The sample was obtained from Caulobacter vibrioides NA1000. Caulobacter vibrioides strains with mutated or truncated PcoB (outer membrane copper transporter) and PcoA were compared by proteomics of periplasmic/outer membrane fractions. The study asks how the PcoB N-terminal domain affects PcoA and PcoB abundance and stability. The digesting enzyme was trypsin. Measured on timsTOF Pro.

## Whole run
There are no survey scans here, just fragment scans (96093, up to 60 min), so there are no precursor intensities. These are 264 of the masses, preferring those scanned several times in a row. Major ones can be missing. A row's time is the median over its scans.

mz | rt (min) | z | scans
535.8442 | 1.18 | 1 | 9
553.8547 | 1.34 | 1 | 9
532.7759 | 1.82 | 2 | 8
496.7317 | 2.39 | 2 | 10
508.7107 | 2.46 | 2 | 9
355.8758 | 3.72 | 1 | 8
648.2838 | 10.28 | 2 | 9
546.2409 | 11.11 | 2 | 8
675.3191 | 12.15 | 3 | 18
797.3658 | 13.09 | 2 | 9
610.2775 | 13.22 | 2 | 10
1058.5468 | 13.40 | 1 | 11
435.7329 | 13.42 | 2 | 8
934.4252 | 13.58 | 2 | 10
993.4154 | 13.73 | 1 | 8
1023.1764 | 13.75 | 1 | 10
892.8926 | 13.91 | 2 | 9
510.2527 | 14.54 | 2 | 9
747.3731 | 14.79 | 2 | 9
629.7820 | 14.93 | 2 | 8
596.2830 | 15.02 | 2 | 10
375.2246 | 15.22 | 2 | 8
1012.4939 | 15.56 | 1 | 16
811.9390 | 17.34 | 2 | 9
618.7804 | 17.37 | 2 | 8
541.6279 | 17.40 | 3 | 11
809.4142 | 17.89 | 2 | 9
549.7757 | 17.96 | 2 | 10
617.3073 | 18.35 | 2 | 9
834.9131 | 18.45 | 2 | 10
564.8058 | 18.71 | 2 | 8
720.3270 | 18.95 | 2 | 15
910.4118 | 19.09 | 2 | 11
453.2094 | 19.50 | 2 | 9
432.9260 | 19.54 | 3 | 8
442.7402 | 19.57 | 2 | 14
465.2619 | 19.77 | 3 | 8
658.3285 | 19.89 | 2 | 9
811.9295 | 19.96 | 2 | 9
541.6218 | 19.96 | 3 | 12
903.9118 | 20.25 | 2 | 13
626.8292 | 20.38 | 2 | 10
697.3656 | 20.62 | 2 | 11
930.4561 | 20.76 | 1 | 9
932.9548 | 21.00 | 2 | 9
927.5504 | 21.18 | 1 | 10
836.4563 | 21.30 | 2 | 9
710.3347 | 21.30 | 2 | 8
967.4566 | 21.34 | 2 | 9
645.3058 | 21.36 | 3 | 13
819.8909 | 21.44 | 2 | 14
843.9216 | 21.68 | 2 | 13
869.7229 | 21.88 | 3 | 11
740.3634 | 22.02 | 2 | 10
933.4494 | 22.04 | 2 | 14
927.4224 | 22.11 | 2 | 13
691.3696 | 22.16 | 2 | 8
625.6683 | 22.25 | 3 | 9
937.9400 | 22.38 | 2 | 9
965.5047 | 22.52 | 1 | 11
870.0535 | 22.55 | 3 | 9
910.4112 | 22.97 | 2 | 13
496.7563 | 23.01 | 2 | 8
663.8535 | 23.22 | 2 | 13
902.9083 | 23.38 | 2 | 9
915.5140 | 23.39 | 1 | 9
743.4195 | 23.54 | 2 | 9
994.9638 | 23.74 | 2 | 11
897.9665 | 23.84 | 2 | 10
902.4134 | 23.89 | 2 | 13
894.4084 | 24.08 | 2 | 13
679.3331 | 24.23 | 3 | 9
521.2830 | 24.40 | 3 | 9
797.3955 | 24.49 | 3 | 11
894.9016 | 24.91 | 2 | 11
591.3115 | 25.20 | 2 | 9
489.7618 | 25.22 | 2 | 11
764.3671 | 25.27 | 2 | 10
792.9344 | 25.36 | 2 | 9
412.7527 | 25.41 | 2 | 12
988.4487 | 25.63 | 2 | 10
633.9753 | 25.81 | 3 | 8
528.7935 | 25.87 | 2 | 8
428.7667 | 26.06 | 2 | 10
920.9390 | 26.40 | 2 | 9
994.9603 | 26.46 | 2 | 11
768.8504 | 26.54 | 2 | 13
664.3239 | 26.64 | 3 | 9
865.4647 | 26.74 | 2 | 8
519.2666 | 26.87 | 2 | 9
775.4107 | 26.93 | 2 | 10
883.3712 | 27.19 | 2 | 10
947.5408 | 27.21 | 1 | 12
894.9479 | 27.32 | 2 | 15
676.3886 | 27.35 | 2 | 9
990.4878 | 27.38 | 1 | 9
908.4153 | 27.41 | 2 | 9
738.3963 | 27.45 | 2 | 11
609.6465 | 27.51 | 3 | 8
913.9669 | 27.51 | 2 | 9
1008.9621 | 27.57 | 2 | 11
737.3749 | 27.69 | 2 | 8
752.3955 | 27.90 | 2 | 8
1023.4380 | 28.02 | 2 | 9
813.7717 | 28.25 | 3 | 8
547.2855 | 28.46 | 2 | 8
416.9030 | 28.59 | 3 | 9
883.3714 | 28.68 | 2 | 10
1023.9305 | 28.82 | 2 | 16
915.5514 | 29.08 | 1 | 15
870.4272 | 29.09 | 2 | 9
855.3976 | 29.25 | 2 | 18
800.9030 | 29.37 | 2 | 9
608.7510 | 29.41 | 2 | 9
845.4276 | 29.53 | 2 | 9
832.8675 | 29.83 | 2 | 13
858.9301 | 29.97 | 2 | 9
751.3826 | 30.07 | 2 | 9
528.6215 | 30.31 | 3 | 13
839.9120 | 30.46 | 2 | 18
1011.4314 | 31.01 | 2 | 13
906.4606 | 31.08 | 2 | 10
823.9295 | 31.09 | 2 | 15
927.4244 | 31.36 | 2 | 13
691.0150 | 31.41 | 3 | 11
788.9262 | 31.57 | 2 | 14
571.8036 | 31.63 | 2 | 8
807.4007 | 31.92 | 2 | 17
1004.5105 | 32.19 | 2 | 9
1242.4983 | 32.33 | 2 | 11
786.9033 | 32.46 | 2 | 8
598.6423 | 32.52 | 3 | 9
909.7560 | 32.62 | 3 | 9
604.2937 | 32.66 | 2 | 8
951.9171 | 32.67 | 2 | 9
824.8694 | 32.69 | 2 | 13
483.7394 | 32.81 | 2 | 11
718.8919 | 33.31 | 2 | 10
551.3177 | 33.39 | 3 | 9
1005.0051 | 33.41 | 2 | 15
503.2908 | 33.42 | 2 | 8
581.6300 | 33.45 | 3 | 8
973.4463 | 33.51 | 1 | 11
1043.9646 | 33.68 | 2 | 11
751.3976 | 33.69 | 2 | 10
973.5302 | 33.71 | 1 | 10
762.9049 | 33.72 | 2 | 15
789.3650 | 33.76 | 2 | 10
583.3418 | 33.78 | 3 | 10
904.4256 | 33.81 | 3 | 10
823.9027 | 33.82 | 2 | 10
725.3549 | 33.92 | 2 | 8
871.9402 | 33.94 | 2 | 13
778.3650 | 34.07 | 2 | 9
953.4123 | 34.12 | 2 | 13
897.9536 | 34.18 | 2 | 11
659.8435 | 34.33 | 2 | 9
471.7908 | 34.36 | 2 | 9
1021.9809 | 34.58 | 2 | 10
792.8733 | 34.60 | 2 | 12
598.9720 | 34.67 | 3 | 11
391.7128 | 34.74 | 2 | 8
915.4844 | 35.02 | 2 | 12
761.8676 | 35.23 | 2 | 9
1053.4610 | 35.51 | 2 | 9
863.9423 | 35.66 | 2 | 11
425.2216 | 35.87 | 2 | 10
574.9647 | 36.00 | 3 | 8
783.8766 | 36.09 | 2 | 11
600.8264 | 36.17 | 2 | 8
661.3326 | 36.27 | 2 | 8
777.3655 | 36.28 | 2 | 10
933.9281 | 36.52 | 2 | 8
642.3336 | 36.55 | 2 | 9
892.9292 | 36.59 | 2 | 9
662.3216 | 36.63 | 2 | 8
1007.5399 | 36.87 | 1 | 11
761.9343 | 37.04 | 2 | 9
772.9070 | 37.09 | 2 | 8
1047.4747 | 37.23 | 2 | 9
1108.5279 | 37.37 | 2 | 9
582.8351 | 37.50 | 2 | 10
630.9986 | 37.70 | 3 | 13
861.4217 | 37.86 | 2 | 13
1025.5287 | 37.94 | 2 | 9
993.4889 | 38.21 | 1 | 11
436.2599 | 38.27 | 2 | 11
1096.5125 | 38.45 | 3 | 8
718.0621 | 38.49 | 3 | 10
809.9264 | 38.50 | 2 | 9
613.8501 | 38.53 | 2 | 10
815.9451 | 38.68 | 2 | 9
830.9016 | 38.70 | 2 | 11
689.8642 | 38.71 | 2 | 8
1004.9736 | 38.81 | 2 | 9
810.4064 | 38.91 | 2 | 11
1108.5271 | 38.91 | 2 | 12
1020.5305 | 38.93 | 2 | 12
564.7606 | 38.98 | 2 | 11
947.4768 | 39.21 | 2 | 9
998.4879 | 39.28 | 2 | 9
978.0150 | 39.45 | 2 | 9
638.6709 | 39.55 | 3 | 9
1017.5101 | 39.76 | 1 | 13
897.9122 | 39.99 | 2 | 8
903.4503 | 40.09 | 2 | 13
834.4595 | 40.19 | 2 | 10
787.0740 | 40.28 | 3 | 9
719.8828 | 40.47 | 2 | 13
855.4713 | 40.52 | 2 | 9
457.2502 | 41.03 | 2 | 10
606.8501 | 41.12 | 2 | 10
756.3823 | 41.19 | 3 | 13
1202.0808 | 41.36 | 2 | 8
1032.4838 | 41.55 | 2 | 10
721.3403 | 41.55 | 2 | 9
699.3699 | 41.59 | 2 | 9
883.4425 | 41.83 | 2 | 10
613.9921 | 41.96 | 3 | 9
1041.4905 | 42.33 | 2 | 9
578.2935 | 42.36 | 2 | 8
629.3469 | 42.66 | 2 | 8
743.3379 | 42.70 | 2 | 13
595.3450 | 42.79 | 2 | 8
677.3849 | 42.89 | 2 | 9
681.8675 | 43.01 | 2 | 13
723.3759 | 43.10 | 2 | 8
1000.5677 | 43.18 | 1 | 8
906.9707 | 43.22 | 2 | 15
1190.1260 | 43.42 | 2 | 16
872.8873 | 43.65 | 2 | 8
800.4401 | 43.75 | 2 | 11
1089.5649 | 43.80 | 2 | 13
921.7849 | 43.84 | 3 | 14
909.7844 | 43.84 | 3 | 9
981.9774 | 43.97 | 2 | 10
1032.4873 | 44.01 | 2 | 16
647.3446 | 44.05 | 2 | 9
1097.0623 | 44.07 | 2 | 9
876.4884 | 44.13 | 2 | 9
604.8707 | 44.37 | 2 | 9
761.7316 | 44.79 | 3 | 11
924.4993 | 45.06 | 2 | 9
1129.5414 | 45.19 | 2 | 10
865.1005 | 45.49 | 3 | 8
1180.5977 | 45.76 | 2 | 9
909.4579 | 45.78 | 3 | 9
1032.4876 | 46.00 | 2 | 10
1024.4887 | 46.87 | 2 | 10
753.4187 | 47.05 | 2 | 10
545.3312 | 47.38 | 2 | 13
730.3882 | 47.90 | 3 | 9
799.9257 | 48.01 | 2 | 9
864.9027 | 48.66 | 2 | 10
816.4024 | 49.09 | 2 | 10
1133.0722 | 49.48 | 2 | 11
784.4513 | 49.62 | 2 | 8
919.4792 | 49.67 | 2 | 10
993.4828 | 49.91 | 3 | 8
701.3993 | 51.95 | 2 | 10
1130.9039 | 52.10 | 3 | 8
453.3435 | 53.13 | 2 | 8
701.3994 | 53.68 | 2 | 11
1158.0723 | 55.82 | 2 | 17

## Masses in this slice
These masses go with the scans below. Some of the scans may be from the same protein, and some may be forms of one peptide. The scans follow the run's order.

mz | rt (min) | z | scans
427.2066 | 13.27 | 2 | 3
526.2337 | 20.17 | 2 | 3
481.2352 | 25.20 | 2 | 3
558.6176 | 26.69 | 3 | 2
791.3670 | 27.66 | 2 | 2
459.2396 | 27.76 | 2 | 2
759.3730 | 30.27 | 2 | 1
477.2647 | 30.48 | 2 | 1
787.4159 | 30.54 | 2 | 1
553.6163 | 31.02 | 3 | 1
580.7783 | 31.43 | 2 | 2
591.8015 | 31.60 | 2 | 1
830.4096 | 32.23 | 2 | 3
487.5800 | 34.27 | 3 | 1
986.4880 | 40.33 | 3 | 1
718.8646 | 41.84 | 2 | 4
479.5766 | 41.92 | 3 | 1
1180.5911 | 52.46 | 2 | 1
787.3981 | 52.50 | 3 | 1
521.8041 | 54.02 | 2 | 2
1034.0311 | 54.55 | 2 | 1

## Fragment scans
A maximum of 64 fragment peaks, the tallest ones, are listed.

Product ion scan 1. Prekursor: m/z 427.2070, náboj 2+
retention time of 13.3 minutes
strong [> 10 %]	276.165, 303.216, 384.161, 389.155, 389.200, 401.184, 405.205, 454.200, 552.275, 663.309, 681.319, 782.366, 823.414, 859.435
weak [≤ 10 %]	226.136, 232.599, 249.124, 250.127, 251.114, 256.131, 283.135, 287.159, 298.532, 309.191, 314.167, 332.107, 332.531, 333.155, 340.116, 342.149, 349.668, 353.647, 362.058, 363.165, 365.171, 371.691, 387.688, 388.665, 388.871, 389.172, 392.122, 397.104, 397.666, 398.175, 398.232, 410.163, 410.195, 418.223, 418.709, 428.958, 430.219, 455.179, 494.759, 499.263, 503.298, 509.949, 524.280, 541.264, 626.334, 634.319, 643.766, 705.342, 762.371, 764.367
First choice: ATEFETR
Estimated probability: 0.99
Close rivals: nothing close
Peaks accounted for: 276.165 -> y2, 405.205 -> y3, 552.275 -> y4, 681.319 -> y5, 782.366 -> y6, 663.309 -> y5-H2O, 764.367 -> y6-H2O

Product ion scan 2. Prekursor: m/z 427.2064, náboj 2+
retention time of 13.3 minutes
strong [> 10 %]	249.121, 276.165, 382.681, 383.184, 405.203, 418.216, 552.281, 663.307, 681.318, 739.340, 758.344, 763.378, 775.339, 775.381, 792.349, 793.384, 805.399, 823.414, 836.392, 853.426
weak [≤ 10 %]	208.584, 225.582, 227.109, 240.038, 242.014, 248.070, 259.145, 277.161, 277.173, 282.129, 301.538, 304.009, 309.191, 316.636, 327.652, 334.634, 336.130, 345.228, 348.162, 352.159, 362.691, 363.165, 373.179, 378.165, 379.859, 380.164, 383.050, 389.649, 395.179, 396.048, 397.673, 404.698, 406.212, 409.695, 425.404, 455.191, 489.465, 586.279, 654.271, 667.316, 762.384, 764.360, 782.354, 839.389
Same precursor as scan 1 and at about the same time. Recurring here: scan 1's y2, y3, y4, y5 and y6.
First choice: ATEFETR
Estimated probability: 0.99
Close rivals: nothing close
Peaks accounted for: 276.165 -> y2, 405.203 -> y3, 552.281 -> y4, 681.318 -> y5, 782.354 -> y6, 259.145 -> y2-NH3, 663.307 -> y5-H2O, 764.360 -> y6-H2O, 382.681 -> y6-H2O++, 378.165 -> int. TEF

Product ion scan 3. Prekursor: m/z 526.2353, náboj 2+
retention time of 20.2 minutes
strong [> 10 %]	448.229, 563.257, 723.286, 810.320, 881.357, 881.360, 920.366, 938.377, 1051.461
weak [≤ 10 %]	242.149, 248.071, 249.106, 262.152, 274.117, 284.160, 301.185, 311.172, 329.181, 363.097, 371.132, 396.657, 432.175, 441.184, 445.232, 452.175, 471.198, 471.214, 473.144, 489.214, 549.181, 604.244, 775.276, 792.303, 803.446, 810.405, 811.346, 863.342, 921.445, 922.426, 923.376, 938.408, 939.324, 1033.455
First choice: LGASC(+57.02)DWSR
Estimated probability: 0.99
Close rivals: nothing close
Peaks accounted for: 262.152 -> y2, 448.229 -> y3, 563.257 -> y4, 723.286 -> y5, 810.320 -> y6, 881.357 -> y7, 441.184 -> y7++, 938.377 -> y8, 242.149 -> b3, 329.181 -> b4, 489.214 -> b5, 604.244 -> b6, 792.303 -> y6-H2O, 396.657 -> y6-H2O++, 863.342 -> y7-H2O, 432.175 -> y7-H2O++, 920.366 -> y8-H2O, 311.172 -> b4-H2O, 471.198 -> b5-H2O, 301.185 -> a4, 1051.461 -> precursor, 248.071 -> int. SC(+57.02), 274.117 -> int. WS, 363.097 -> int. SC(+57.02)D

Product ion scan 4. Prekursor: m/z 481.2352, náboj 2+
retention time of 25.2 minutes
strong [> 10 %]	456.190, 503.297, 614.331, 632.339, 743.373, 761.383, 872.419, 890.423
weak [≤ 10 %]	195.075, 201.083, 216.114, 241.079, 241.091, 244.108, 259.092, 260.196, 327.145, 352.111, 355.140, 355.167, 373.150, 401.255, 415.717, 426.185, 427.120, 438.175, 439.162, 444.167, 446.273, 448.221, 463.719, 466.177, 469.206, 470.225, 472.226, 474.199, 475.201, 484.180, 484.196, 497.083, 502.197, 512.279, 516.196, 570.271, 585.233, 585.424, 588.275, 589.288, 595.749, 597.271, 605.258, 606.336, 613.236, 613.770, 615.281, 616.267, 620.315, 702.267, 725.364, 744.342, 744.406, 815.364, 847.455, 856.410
First choice: AEEEGWLK
Estimated probability: 0.99
Close rivals: nothing close
Peaks accounted for: 260.196 -> y2, 446.273 -> y3, 503.297 -> y4, 632.339 -> y5, 761.383 -> y6, 890.423 -> y7, 516.196 -> b5, 702.267 -> b6, 815.364 -> b7, 614.331 -> y5-H2O, 743.373 -> y6-H2O, 872.419 -> y7-H2O, 472.226 -> precursor-H2O++, 216.114 -> int. GW-CO, 244.108 -> int. GW, 259.092 -> int. EE, 355.140 -> int. EGW-H2O, 373.150 -> int. EGW

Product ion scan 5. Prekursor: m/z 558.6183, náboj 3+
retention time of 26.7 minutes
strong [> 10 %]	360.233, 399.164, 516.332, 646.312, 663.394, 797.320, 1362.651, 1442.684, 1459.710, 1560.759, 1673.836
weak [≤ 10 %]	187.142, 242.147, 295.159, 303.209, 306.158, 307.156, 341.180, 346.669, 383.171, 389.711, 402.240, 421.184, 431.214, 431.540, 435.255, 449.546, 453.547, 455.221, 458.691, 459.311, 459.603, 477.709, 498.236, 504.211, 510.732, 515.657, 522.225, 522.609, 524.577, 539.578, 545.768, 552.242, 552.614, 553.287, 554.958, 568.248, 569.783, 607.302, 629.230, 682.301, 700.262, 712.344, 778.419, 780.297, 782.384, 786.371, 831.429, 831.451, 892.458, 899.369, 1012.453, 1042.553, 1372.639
First choice: ITPAHDFNDFGVGKR
Estimated probability: 0.99
Close rivals: nothing close
Peaks accounted for: 303.209 -> y2, 360.233 -> y3, 459.311 -> y4, 516.332 -> y5, 663.394 -> y6, 778.419 -> y7, 389.711 -> y7++, 892.458 -> y8, 646.312 -> y11++, 1362.651 -> y12, 1459.710 -> y13, 1560.759 -> y14, 782.384 -> b7, 1442.684 -> y13-NH3, 187.142 -> a2, 552.614 -> precursor-H2O+++, 1673.836 -> precursor, 306.158 -> int. PAH, 421.184 -> int. PAHD, 568.248 -> int. PAHDF

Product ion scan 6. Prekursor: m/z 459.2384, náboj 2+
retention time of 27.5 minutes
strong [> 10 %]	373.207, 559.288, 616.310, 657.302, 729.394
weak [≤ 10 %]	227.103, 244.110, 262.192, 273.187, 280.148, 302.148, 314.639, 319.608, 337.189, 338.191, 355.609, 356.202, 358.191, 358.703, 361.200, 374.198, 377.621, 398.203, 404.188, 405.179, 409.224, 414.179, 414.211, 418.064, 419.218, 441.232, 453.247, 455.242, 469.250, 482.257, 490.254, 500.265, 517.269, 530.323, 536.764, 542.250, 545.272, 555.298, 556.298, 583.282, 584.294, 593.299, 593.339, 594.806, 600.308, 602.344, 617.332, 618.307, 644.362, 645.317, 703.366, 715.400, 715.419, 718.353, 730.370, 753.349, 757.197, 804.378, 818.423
First choice: STLGWPEK
Estimated probability: 0.95
Close rivals: nothing close
Peaks accounted for: 373.207 -> y3, 559.288 -> y4, 280.148 -> y4++, 616.310 -> y5, 729.394 -> y6, 545.272 -> b5, 227.103 -> int. PE, 244.110 -> int. GW

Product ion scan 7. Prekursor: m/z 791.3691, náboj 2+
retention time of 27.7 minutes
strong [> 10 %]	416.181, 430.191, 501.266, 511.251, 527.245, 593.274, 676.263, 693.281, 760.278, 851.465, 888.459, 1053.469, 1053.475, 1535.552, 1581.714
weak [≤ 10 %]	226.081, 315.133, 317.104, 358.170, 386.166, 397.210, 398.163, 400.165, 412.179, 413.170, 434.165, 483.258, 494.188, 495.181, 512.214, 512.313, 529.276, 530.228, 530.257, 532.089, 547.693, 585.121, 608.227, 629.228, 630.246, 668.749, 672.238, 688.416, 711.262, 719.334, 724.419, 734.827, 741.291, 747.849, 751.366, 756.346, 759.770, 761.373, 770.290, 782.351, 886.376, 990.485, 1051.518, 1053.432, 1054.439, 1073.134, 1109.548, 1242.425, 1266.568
First choice: LNDSVPAEYVGM(+15.99)DR
Estimated probability: 0.90
Close rivals: nothing close
Peaks accounted for: 593.274 -> y5, 756.346 -> y6, 1053.469 -> y9, 527.245 -> y9++, 734.827 -> y13++, 430.191 -> b4, 529.276 -> y5-CH4SO, 412.179 -> b4-H2O, 413.170 -> b4-NH3, 511.251 -> b5-H2O, 782.351 -> precursor-H2O++, 397.210 -> int. VPAE, 416.181 -> int. NDSV
Apparently also in the isolation window: NEAASGYPPYNIER, 2+, precursor 790.87. Ions: 315.133 -> b3, 386.166 -> b4, 530.228 -> b6, 888.459 -> y7

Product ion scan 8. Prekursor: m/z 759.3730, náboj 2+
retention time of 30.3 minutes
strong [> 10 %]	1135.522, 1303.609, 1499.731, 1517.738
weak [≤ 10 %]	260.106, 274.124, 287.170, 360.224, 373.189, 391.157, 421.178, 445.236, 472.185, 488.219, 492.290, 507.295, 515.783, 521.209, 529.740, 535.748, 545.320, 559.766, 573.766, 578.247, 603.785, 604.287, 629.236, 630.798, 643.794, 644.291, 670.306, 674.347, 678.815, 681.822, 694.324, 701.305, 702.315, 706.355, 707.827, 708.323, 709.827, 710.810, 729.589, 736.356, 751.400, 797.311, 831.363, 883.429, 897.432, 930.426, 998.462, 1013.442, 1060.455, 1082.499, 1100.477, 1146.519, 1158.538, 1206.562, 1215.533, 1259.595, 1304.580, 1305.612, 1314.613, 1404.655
Against scan 5, this peptide measures about 156.10 Da lighter. Shifted by that mass: scan 5's y5 to 360.224 (y4 here), y6 to 507.295 (y5 here), y8 to 736.356 (y7 here), y12 to 1206.562 (y11 here), y13 to 1303.609 (y12 here).
First choice: ITPAHDFNDFGVGK
Estimated probability: 0.99
Close rivals: nothing close
Peaks accounted for: 360.224 -> y4, 507.295 -> y5, 736.356 -> y7, 883.429 -> y8, 998.462 -> y9, 1135.522 -> y10, 1206.562 -> y11, 603.785 -> y11++, 1303.609 -> y12, 1404.655 -> y13, 1158.538 -> b10, 1215.533 -> b11, 1314.613 -> b12, 643.794 -> y12-NH3++, 694.324 -> y13-NH3++, 1517.738 -> precursor, 604.287 -> y11++ M+1
Apparently also in the isolation window: VC(+57.02)IDTVESGYM(+15.99)TK, 2+, precursor 759.84. Ions: 260.106 -> b2, 373.189 -> b3, 488.219 -> b4, 702.315 -> y6, 930.426 -> y8

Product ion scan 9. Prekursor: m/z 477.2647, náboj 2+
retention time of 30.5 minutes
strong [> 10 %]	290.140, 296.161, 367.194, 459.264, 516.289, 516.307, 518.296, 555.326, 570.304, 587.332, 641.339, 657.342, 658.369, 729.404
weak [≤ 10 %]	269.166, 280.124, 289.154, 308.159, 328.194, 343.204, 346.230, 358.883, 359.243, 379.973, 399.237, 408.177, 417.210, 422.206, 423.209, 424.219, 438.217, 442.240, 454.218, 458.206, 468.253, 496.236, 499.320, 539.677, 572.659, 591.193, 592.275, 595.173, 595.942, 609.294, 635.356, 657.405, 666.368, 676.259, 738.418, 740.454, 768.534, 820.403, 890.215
First choice: (-17.03)-QLAAAGNIGR
Estimated probability: 0.99
Close rivals: nothing close
Peaks accounted for: 459.264 -> y4, 516.289 -> y5, 587.332 -> y6, 658.369 -> y7, 729.404 -> y8, 296.161 -> b3, 367.194 -> b4, 609.294 -> b7, 328.194 -> y3-NH3, 442.240 -> y4-NH3, 570.304 -> y6-NH3, 641.339 -> y7-NH3, 592.275 -> b7-NH3, 468.253 -> precursor-H2O++

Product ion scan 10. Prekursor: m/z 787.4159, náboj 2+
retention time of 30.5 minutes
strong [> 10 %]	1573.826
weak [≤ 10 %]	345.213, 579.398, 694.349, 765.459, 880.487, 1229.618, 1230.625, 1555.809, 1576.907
First choice: RIPIVADDYADPTK
Estimated probability: 0.90
Close rivals: nothing close
Peaks accounted for: 345.213 -> y3, 694.349 -> y6, 579.398 -> b5, 765.459 -> b7, 880.487 -> b8, 1229.618 -> b11, 1573.826 -> precursor, 1230.625 -> b11 M+1

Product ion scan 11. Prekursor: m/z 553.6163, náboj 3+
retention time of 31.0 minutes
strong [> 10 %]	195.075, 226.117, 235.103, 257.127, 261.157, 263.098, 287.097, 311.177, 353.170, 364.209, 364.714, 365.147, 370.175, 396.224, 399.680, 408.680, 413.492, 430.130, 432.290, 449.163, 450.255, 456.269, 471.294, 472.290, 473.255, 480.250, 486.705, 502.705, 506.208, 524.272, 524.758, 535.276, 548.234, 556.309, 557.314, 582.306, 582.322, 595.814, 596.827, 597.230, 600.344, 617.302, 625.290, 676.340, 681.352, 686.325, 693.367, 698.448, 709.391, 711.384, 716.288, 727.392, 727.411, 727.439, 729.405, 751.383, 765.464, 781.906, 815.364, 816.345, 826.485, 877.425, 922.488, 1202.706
First choice: VEGFDPSTVQQPINK
Estimated probability: 0.90
Close rivals: nothing close
Peaks accounted for: 261.157 -> y2, 471.294 -> y4, 727.411 -> y6, 364.209 -> y6++, 826.485 -> y7, 556.309 -> y10++, 548.234 -> b5, 582.322 -> y5-NH3, 815.364 -> b8-H2O

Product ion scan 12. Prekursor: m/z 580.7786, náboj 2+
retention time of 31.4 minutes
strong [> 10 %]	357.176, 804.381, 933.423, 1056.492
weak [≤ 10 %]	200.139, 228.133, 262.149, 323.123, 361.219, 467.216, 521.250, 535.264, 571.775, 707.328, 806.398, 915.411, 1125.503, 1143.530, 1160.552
First choice: NIEPWC(+57.02)VSR
Estimated probability: 0.99
Close rivals: nothing close
Peaks accounted for: 262.149 -> y2, 361.219 -> y3, 521.250 -> y4, 707.328 -> y5, 804.381 -> y6, 933.423 -> y7, 467.216 -> y7++, 228.133 -> b2, 357.176 -> b3, 915.411 -> y7-H2O, 200.139 -> a2, 571.775 -> precursor-H2O++, 1160.552 -> precursor

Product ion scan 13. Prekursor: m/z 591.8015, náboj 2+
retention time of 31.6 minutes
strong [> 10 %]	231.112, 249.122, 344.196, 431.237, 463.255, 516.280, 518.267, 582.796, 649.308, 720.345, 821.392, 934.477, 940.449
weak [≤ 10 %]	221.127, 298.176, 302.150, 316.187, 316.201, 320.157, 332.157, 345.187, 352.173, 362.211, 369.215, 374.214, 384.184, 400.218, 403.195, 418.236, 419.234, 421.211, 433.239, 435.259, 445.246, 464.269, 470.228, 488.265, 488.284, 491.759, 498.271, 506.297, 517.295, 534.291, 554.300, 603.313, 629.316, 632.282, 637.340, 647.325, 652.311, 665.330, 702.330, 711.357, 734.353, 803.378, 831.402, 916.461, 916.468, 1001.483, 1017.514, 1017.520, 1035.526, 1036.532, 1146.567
First choice: FTLTAMSGQAR
Estimated probability: 0.99
Close rivals: nothing close
Peaks accounted for: 374.214 -> y3, 431.237 -> y4, 518.267 -> y5, 649.308 -> y6, 720.345 -> y7, 821.392 -> y8, 934.477 -> y9, 1035.526 -> y10, 249.122 -> b2, 362.211 -> b3, 463.255 -> b4, 534.291 -> b5, 665.330 -> b6, 632.282 -> y6-NH3, 702.330 -> y7-H2O, 803.378 -> y8-H2O, 916.468 -> y9-H2O, 1017.514 -> y10-H2O, 231.112 -> b2-H2O, 344.196 -> b3-H2O, 445.246 -> b4-H2O, 516.280 -> b5-H2O, 647.325 -> b6-H2O, 734.353 -> b7-H2O, 221.127 -> a2, 435.259 -> a4, 506.297 -> a5, 637.340 -> a6, 582.796 -> precursor-H2O++, 298.176 -> int. TLT-H2O, 316.187 -> int. TLT

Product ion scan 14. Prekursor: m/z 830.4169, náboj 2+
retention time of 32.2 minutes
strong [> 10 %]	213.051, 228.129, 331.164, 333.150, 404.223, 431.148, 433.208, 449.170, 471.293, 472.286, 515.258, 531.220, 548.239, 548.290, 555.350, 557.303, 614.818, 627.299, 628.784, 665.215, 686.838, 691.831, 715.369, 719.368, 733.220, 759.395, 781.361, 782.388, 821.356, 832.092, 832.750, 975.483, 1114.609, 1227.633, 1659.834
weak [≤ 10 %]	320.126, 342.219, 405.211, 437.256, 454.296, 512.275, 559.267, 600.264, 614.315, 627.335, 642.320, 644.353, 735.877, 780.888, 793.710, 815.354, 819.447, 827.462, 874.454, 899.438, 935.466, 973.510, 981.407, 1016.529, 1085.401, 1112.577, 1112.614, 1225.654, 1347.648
First choice: VEGFDPSTVQQ(+0.98)PINK
Estimated probability: 0.30
Close rivals: VEGFDPSTVQ(+0.98)QPINK (confidence 0.25)
The peaks do not settle the modification site.
Fragments explained for the leading candidate: 471.293 -> y4, 827.462 -> y7, 1112.577 -> y10, 1227.633 -> y11, 614.315 -> y11++, 780.888 -> y14++, 433.208 -> b4, 548.239 -> b5, 548.290 -> y10-NH3++, 815.354 -> b8-H2O, 405.211 -> a4, 1659.834 -> precursor, 614.818 -> y11++ M+1

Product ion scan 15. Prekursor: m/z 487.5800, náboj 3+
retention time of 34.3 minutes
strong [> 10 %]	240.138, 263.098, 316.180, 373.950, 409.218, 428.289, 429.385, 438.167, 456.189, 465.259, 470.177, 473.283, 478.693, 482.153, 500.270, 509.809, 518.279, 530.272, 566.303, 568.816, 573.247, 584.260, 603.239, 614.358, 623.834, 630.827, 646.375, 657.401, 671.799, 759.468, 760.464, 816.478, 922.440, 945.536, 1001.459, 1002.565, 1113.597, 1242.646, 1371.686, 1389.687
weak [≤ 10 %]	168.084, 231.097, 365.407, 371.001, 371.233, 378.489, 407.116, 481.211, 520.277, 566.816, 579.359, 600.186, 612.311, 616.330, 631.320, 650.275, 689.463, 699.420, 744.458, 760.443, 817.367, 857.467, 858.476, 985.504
Relative to scan 4, the neutral mass is about 499.26 Da heavier. Moved by the same mass: that scan's y2 to 759.468 (y6 here), y3 to 945.536 (y7 here), y4 to 1002.565 (y8 here), y7 to 1389.687 (y11 here).
First choice: AEEEGWLKEIEK
Estimated probability: 0.99
Close rivals: nothing close
Peaks accounted for: 518.279 -> y4, 646.375 -> y5, 759.468 -> y6, 945.536 -> y7, 473.283 -> y7++, 1002.565 -> y8, 566.303 -> y9++, 630.827 -> y10++, 1389.687 -> y11, 371.233 -> y3-H2O, 500.270 -> y4-H2O, 1113.597 -> y9-H2O, 1242.646 -> y10-H2O, 1371.686 -> y11-H2O

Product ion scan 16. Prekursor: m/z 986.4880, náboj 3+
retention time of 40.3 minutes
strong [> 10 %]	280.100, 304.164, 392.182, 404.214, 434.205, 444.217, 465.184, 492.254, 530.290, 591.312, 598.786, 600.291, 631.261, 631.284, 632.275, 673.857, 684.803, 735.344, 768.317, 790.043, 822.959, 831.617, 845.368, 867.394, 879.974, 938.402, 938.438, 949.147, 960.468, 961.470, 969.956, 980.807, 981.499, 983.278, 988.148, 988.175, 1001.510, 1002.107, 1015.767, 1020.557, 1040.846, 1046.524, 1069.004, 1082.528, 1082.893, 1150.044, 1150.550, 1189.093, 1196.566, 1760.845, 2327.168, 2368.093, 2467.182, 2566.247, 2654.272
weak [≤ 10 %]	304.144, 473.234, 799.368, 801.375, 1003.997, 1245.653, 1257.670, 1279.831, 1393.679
First choice: DYIVVATTRPETMLGDTGVAVHPDDER
Estimated probability: 0.90
Close rivals: nothing close
Peaks accounted for: 304.164 -> y2, 631.261 -> y5, 768.317 -> y6, 867.394 -> y7, 434.205 -> y7++, 938.438 -> y8, 969.956 -> y18++, 2368.093 -> y22, 2467.182 -> y23, 2566.247 -> y24, 392.182 -> b3, 1245.653 -> b11, 673.857 -> b12++, 2327.168 -> b22, 2654.272 -> b25, 473.234 -> b4-H2O, 1001.510 -> b19-H2O++, 980.807 -> precursor-NH3+++

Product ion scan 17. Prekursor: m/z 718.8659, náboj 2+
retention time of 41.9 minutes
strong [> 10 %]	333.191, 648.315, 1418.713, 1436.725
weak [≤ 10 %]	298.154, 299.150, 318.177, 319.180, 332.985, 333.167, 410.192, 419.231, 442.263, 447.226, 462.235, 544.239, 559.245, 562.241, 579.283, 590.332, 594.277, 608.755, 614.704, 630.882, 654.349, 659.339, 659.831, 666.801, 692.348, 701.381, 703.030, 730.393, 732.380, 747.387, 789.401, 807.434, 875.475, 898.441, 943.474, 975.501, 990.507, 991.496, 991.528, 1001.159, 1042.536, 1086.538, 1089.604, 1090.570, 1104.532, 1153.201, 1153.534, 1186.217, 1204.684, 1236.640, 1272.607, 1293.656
First choice: EAFVDKVWEWK
Estimated probability: 0.99
Close rivals: nothing close
Peaks accounted for: 333.191 -> y2, 462.235 -> y3, 648.315 -> y4, 747.387 -> y5, 875.475 -> y6, 990.507 -> y7, 1236.640 -> y9, 654.349 -> y10++, 447.226 -> b4, 562.241 -> b5, 789.401 -> b7, 975.501 -> b8, 1104.532 -> b9, 544.239 -> b5-H2O, 1086.538 -> b9-H2O, 1272.607 -> b10-H2O, 419.231 -> a4, 1436.725 -> precursor, 442.263 -> int. VDKV

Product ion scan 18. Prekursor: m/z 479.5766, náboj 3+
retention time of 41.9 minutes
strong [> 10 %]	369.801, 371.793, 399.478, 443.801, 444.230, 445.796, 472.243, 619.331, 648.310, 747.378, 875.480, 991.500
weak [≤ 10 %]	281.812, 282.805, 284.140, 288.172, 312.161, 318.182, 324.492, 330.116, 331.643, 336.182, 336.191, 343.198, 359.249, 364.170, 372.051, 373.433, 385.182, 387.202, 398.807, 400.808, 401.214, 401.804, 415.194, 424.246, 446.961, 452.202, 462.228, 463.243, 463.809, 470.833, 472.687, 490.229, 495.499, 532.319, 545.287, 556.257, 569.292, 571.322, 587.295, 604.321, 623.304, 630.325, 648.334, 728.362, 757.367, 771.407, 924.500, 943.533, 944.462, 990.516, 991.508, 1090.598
The same neutral mass as scan 17, at another charge and at about the same time. Shared peaks include scan 17's y3, y4, y5, y6 and y7.
First choice: EAFVDKVWEWK
Estimated probability: 0.90
Close rivals: nothing close
Peaks accounted for: 462.228 -> y3, 648.310 -> y4, 747.378 -> y5, 875.480 -> y6, 990.516 -> y7, 545.287 -> y8++, 444.230 -> y3-H2O, 771.407 -> b7-H2O

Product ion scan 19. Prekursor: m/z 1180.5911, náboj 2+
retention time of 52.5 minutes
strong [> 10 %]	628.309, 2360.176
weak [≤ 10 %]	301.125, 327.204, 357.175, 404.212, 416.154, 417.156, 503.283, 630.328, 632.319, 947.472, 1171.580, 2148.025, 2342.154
First choice: LVNWDPQFQTAISDLEVEQK
Estimated probability: 0.90
Close rivals: nothing close
Peaks accounted for: 404.212 -> y3, 503.283 -> y4, 632.319 -> y5, 947.472 -> y8, 2148.025 -> y18, 327.204 -> b3, 628.309 -> b5, 1171.580 -> precursor-H2O++, 2360.176 -> precursor, 357.175 -> int. VEQ, 416.154 -> int. NWD

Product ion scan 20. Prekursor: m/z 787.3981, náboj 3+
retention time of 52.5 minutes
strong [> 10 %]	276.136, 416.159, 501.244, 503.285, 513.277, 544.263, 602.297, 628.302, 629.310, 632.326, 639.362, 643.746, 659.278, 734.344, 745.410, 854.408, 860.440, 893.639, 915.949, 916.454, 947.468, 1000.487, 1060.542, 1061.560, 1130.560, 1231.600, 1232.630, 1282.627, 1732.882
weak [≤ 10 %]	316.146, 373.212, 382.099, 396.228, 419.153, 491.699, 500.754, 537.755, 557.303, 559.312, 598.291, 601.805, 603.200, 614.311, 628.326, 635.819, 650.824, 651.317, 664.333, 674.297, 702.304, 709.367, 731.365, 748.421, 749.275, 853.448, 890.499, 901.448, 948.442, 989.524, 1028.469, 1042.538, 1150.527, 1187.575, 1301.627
Same neutral mass as scan 19, in a different charge state and at about the same time. Shared peaks include scan 19's b5, y4, y5 and y8.
First choice: LVNWDPQFQTAISDLEVEQK
Estimated probability: 0.99
Close rivals: nothing close
Peaks accounted for: 503.285 -> y4, 632.326 -> y5, 745.410 -> y6, 373.212 -> y6++, 860.440 -> y7, 947.468 -> y8, 1060.542 -> y9, 1232.630 -> y11, 1732.882 -> y15, 513.277 -> b4, 628.302 -> b5, 1000.487 -> b8, 614.311 -> y5-H2O, 1042.538 -> y9-H2O, 557.303 -> y10-H2O++, 915.949 -> y16-NH3++, 1282.627 -> b11-H2O, 276.136 -> int. QF, 416.159 -> int. NWD, 501.244 -> int. PQFQ, 602.297 -> int. PQFQT, 916.454 -> y16-NH3++ M+1

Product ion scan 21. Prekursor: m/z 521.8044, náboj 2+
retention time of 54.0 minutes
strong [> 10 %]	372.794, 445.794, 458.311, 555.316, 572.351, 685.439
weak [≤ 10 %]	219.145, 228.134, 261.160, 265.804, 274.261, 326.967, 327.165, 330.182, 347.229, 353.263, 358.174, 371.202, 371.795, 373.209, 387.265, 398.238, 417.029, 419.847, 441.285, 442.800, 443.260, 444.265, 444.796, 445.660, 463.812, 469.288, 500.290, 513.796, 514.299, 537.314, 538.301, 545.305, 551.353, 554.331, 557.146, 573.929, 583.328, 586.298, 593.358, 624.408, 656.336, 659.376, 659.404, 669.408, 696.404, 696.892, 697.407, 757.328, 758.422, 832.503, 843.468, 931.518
First choice: (-17.03)-QVFINALVR
Estimated probability: 0.99
Close rivals: nothing close
Peaks accounted for: 387.265 -> y3, 458.311 -> y4, 572.351 -> y5, 685.439 -> y6, 832.503 -> y7, 358.174 -> b3, 656.336 -> b6, 441.285 -> y4-NH3, 555.316 -> y5-NH3, 330.182 -> a3, 228.134 -> int. IN, 261.160 -> int. FI, 398.238 -> int. NALV

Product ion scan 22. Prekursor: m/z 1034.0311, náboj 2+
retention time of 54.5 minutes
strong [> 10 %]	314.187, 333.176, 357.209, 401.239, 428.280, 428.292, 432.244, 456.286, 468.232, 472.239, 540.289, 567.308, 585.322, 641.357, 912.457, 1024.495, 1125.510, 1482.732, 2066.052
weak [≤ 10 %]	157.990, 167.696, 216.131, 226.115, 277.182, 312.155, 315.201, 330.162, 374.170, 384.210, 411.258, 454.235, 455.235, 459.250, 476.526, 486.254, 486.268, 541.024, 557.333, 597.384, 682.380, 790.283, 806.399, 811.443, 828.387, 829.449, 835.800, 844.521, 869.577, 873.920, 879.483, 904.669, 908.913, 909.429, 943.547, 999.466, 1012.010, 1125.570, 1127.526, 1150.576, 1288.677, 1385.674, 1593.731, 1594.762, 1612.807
First choice: SGVVIEPFLTDQWYVDAK
Estimated probability: 0.98
Close rivals: nothing close
Peaks accounted for: 333.176 -> y3, 432.244 -> y4, 909.429 -> y7, 1125.510 -> y9, 1385.674 -> y11, 1482.732 -> y12, 806.399 -> y13++, 912.457 -> y15++, 456.286 -> b5, 585.322 -> b6, 682.380 -> b7, 829.449 -> b8, 1593.731 -> y13-H2O, 1594.762 -> y13-NH3, 226.115 -> b3-H2O, 567.308 -> b6-H2O, 811.443 -> b8-H2O, 216.131 -> a3, 374.170 -> int. EPF

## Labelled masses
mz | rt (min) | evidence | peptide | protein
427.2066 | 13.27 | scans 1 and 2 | ATEFETR | valS
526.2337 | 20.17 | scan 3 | LGASC(+57.02)DWSR | valS
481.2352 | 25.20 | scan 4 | AEEEGWLK | valS
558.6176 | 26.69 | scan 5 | ITPAHDFNDFGVGKR | valS
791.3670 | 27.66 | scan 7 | LNDSVPAEYVGM(+15.99)DR | valS
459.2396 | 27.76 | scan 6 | STLGWPEK | valS
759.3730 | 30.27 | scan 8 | ITPAHDFNDFGVGK | valS
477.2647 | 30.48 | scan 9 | (-17.03)-QLAAAGNIGR | valS
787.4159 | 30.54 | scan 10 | RIPIVADDYADPTK | valS
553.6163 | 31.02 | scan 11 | VEGFDPSTVQQPINK | valS
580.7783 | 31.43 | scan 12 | NIEPWC(+57.02)VSR | valS
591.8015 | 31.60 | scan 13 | FTLTAMSGQAR | valS
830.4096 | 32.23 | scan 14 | VEGFDPSTVQQ(+0.98)PINK (only a guess) | valS, if the peptide is right
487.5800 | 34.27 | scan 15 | AEEEGWLKEIEK | valS
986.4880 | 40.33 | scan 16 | DYIVVATTRPETMLGDTGVAVHPDDER | valS
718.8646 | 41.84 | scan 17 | EAFVDKVWEWK | valS
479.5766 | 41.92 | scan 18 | EAFVDKVWEWK | valS
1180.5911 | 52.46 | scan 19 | LVNWDPQFQTAISDLEVEQK | valS
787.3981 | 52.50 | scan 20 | LVNWDPQFQTAISDLEVEQK | valS
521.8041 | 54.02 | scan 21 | (-17.03)-QVFINALVR | valS
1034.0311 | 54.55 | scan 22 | SGVVIEPFLTDQWYVDAK | valS

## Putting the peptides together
- Scans 1, 2, 3, 4, 5, 6, 7, 8, 9, 10, 11, 12, 13, 15, 16, 17, 18, 19, 20, 21 and 22: 18 peptides of Valine--tRNA ligase (valS, Q9A8N3). These scans cover residues 94-103, 109-119, 133-141, 173-192, 223-256, 273-286, 293-307, 322-335, 346-357, 368-385, 417-425, 485-492, 534-542, 573-583 and 617-631 of its 906 residues. Scan 14 may belong here too.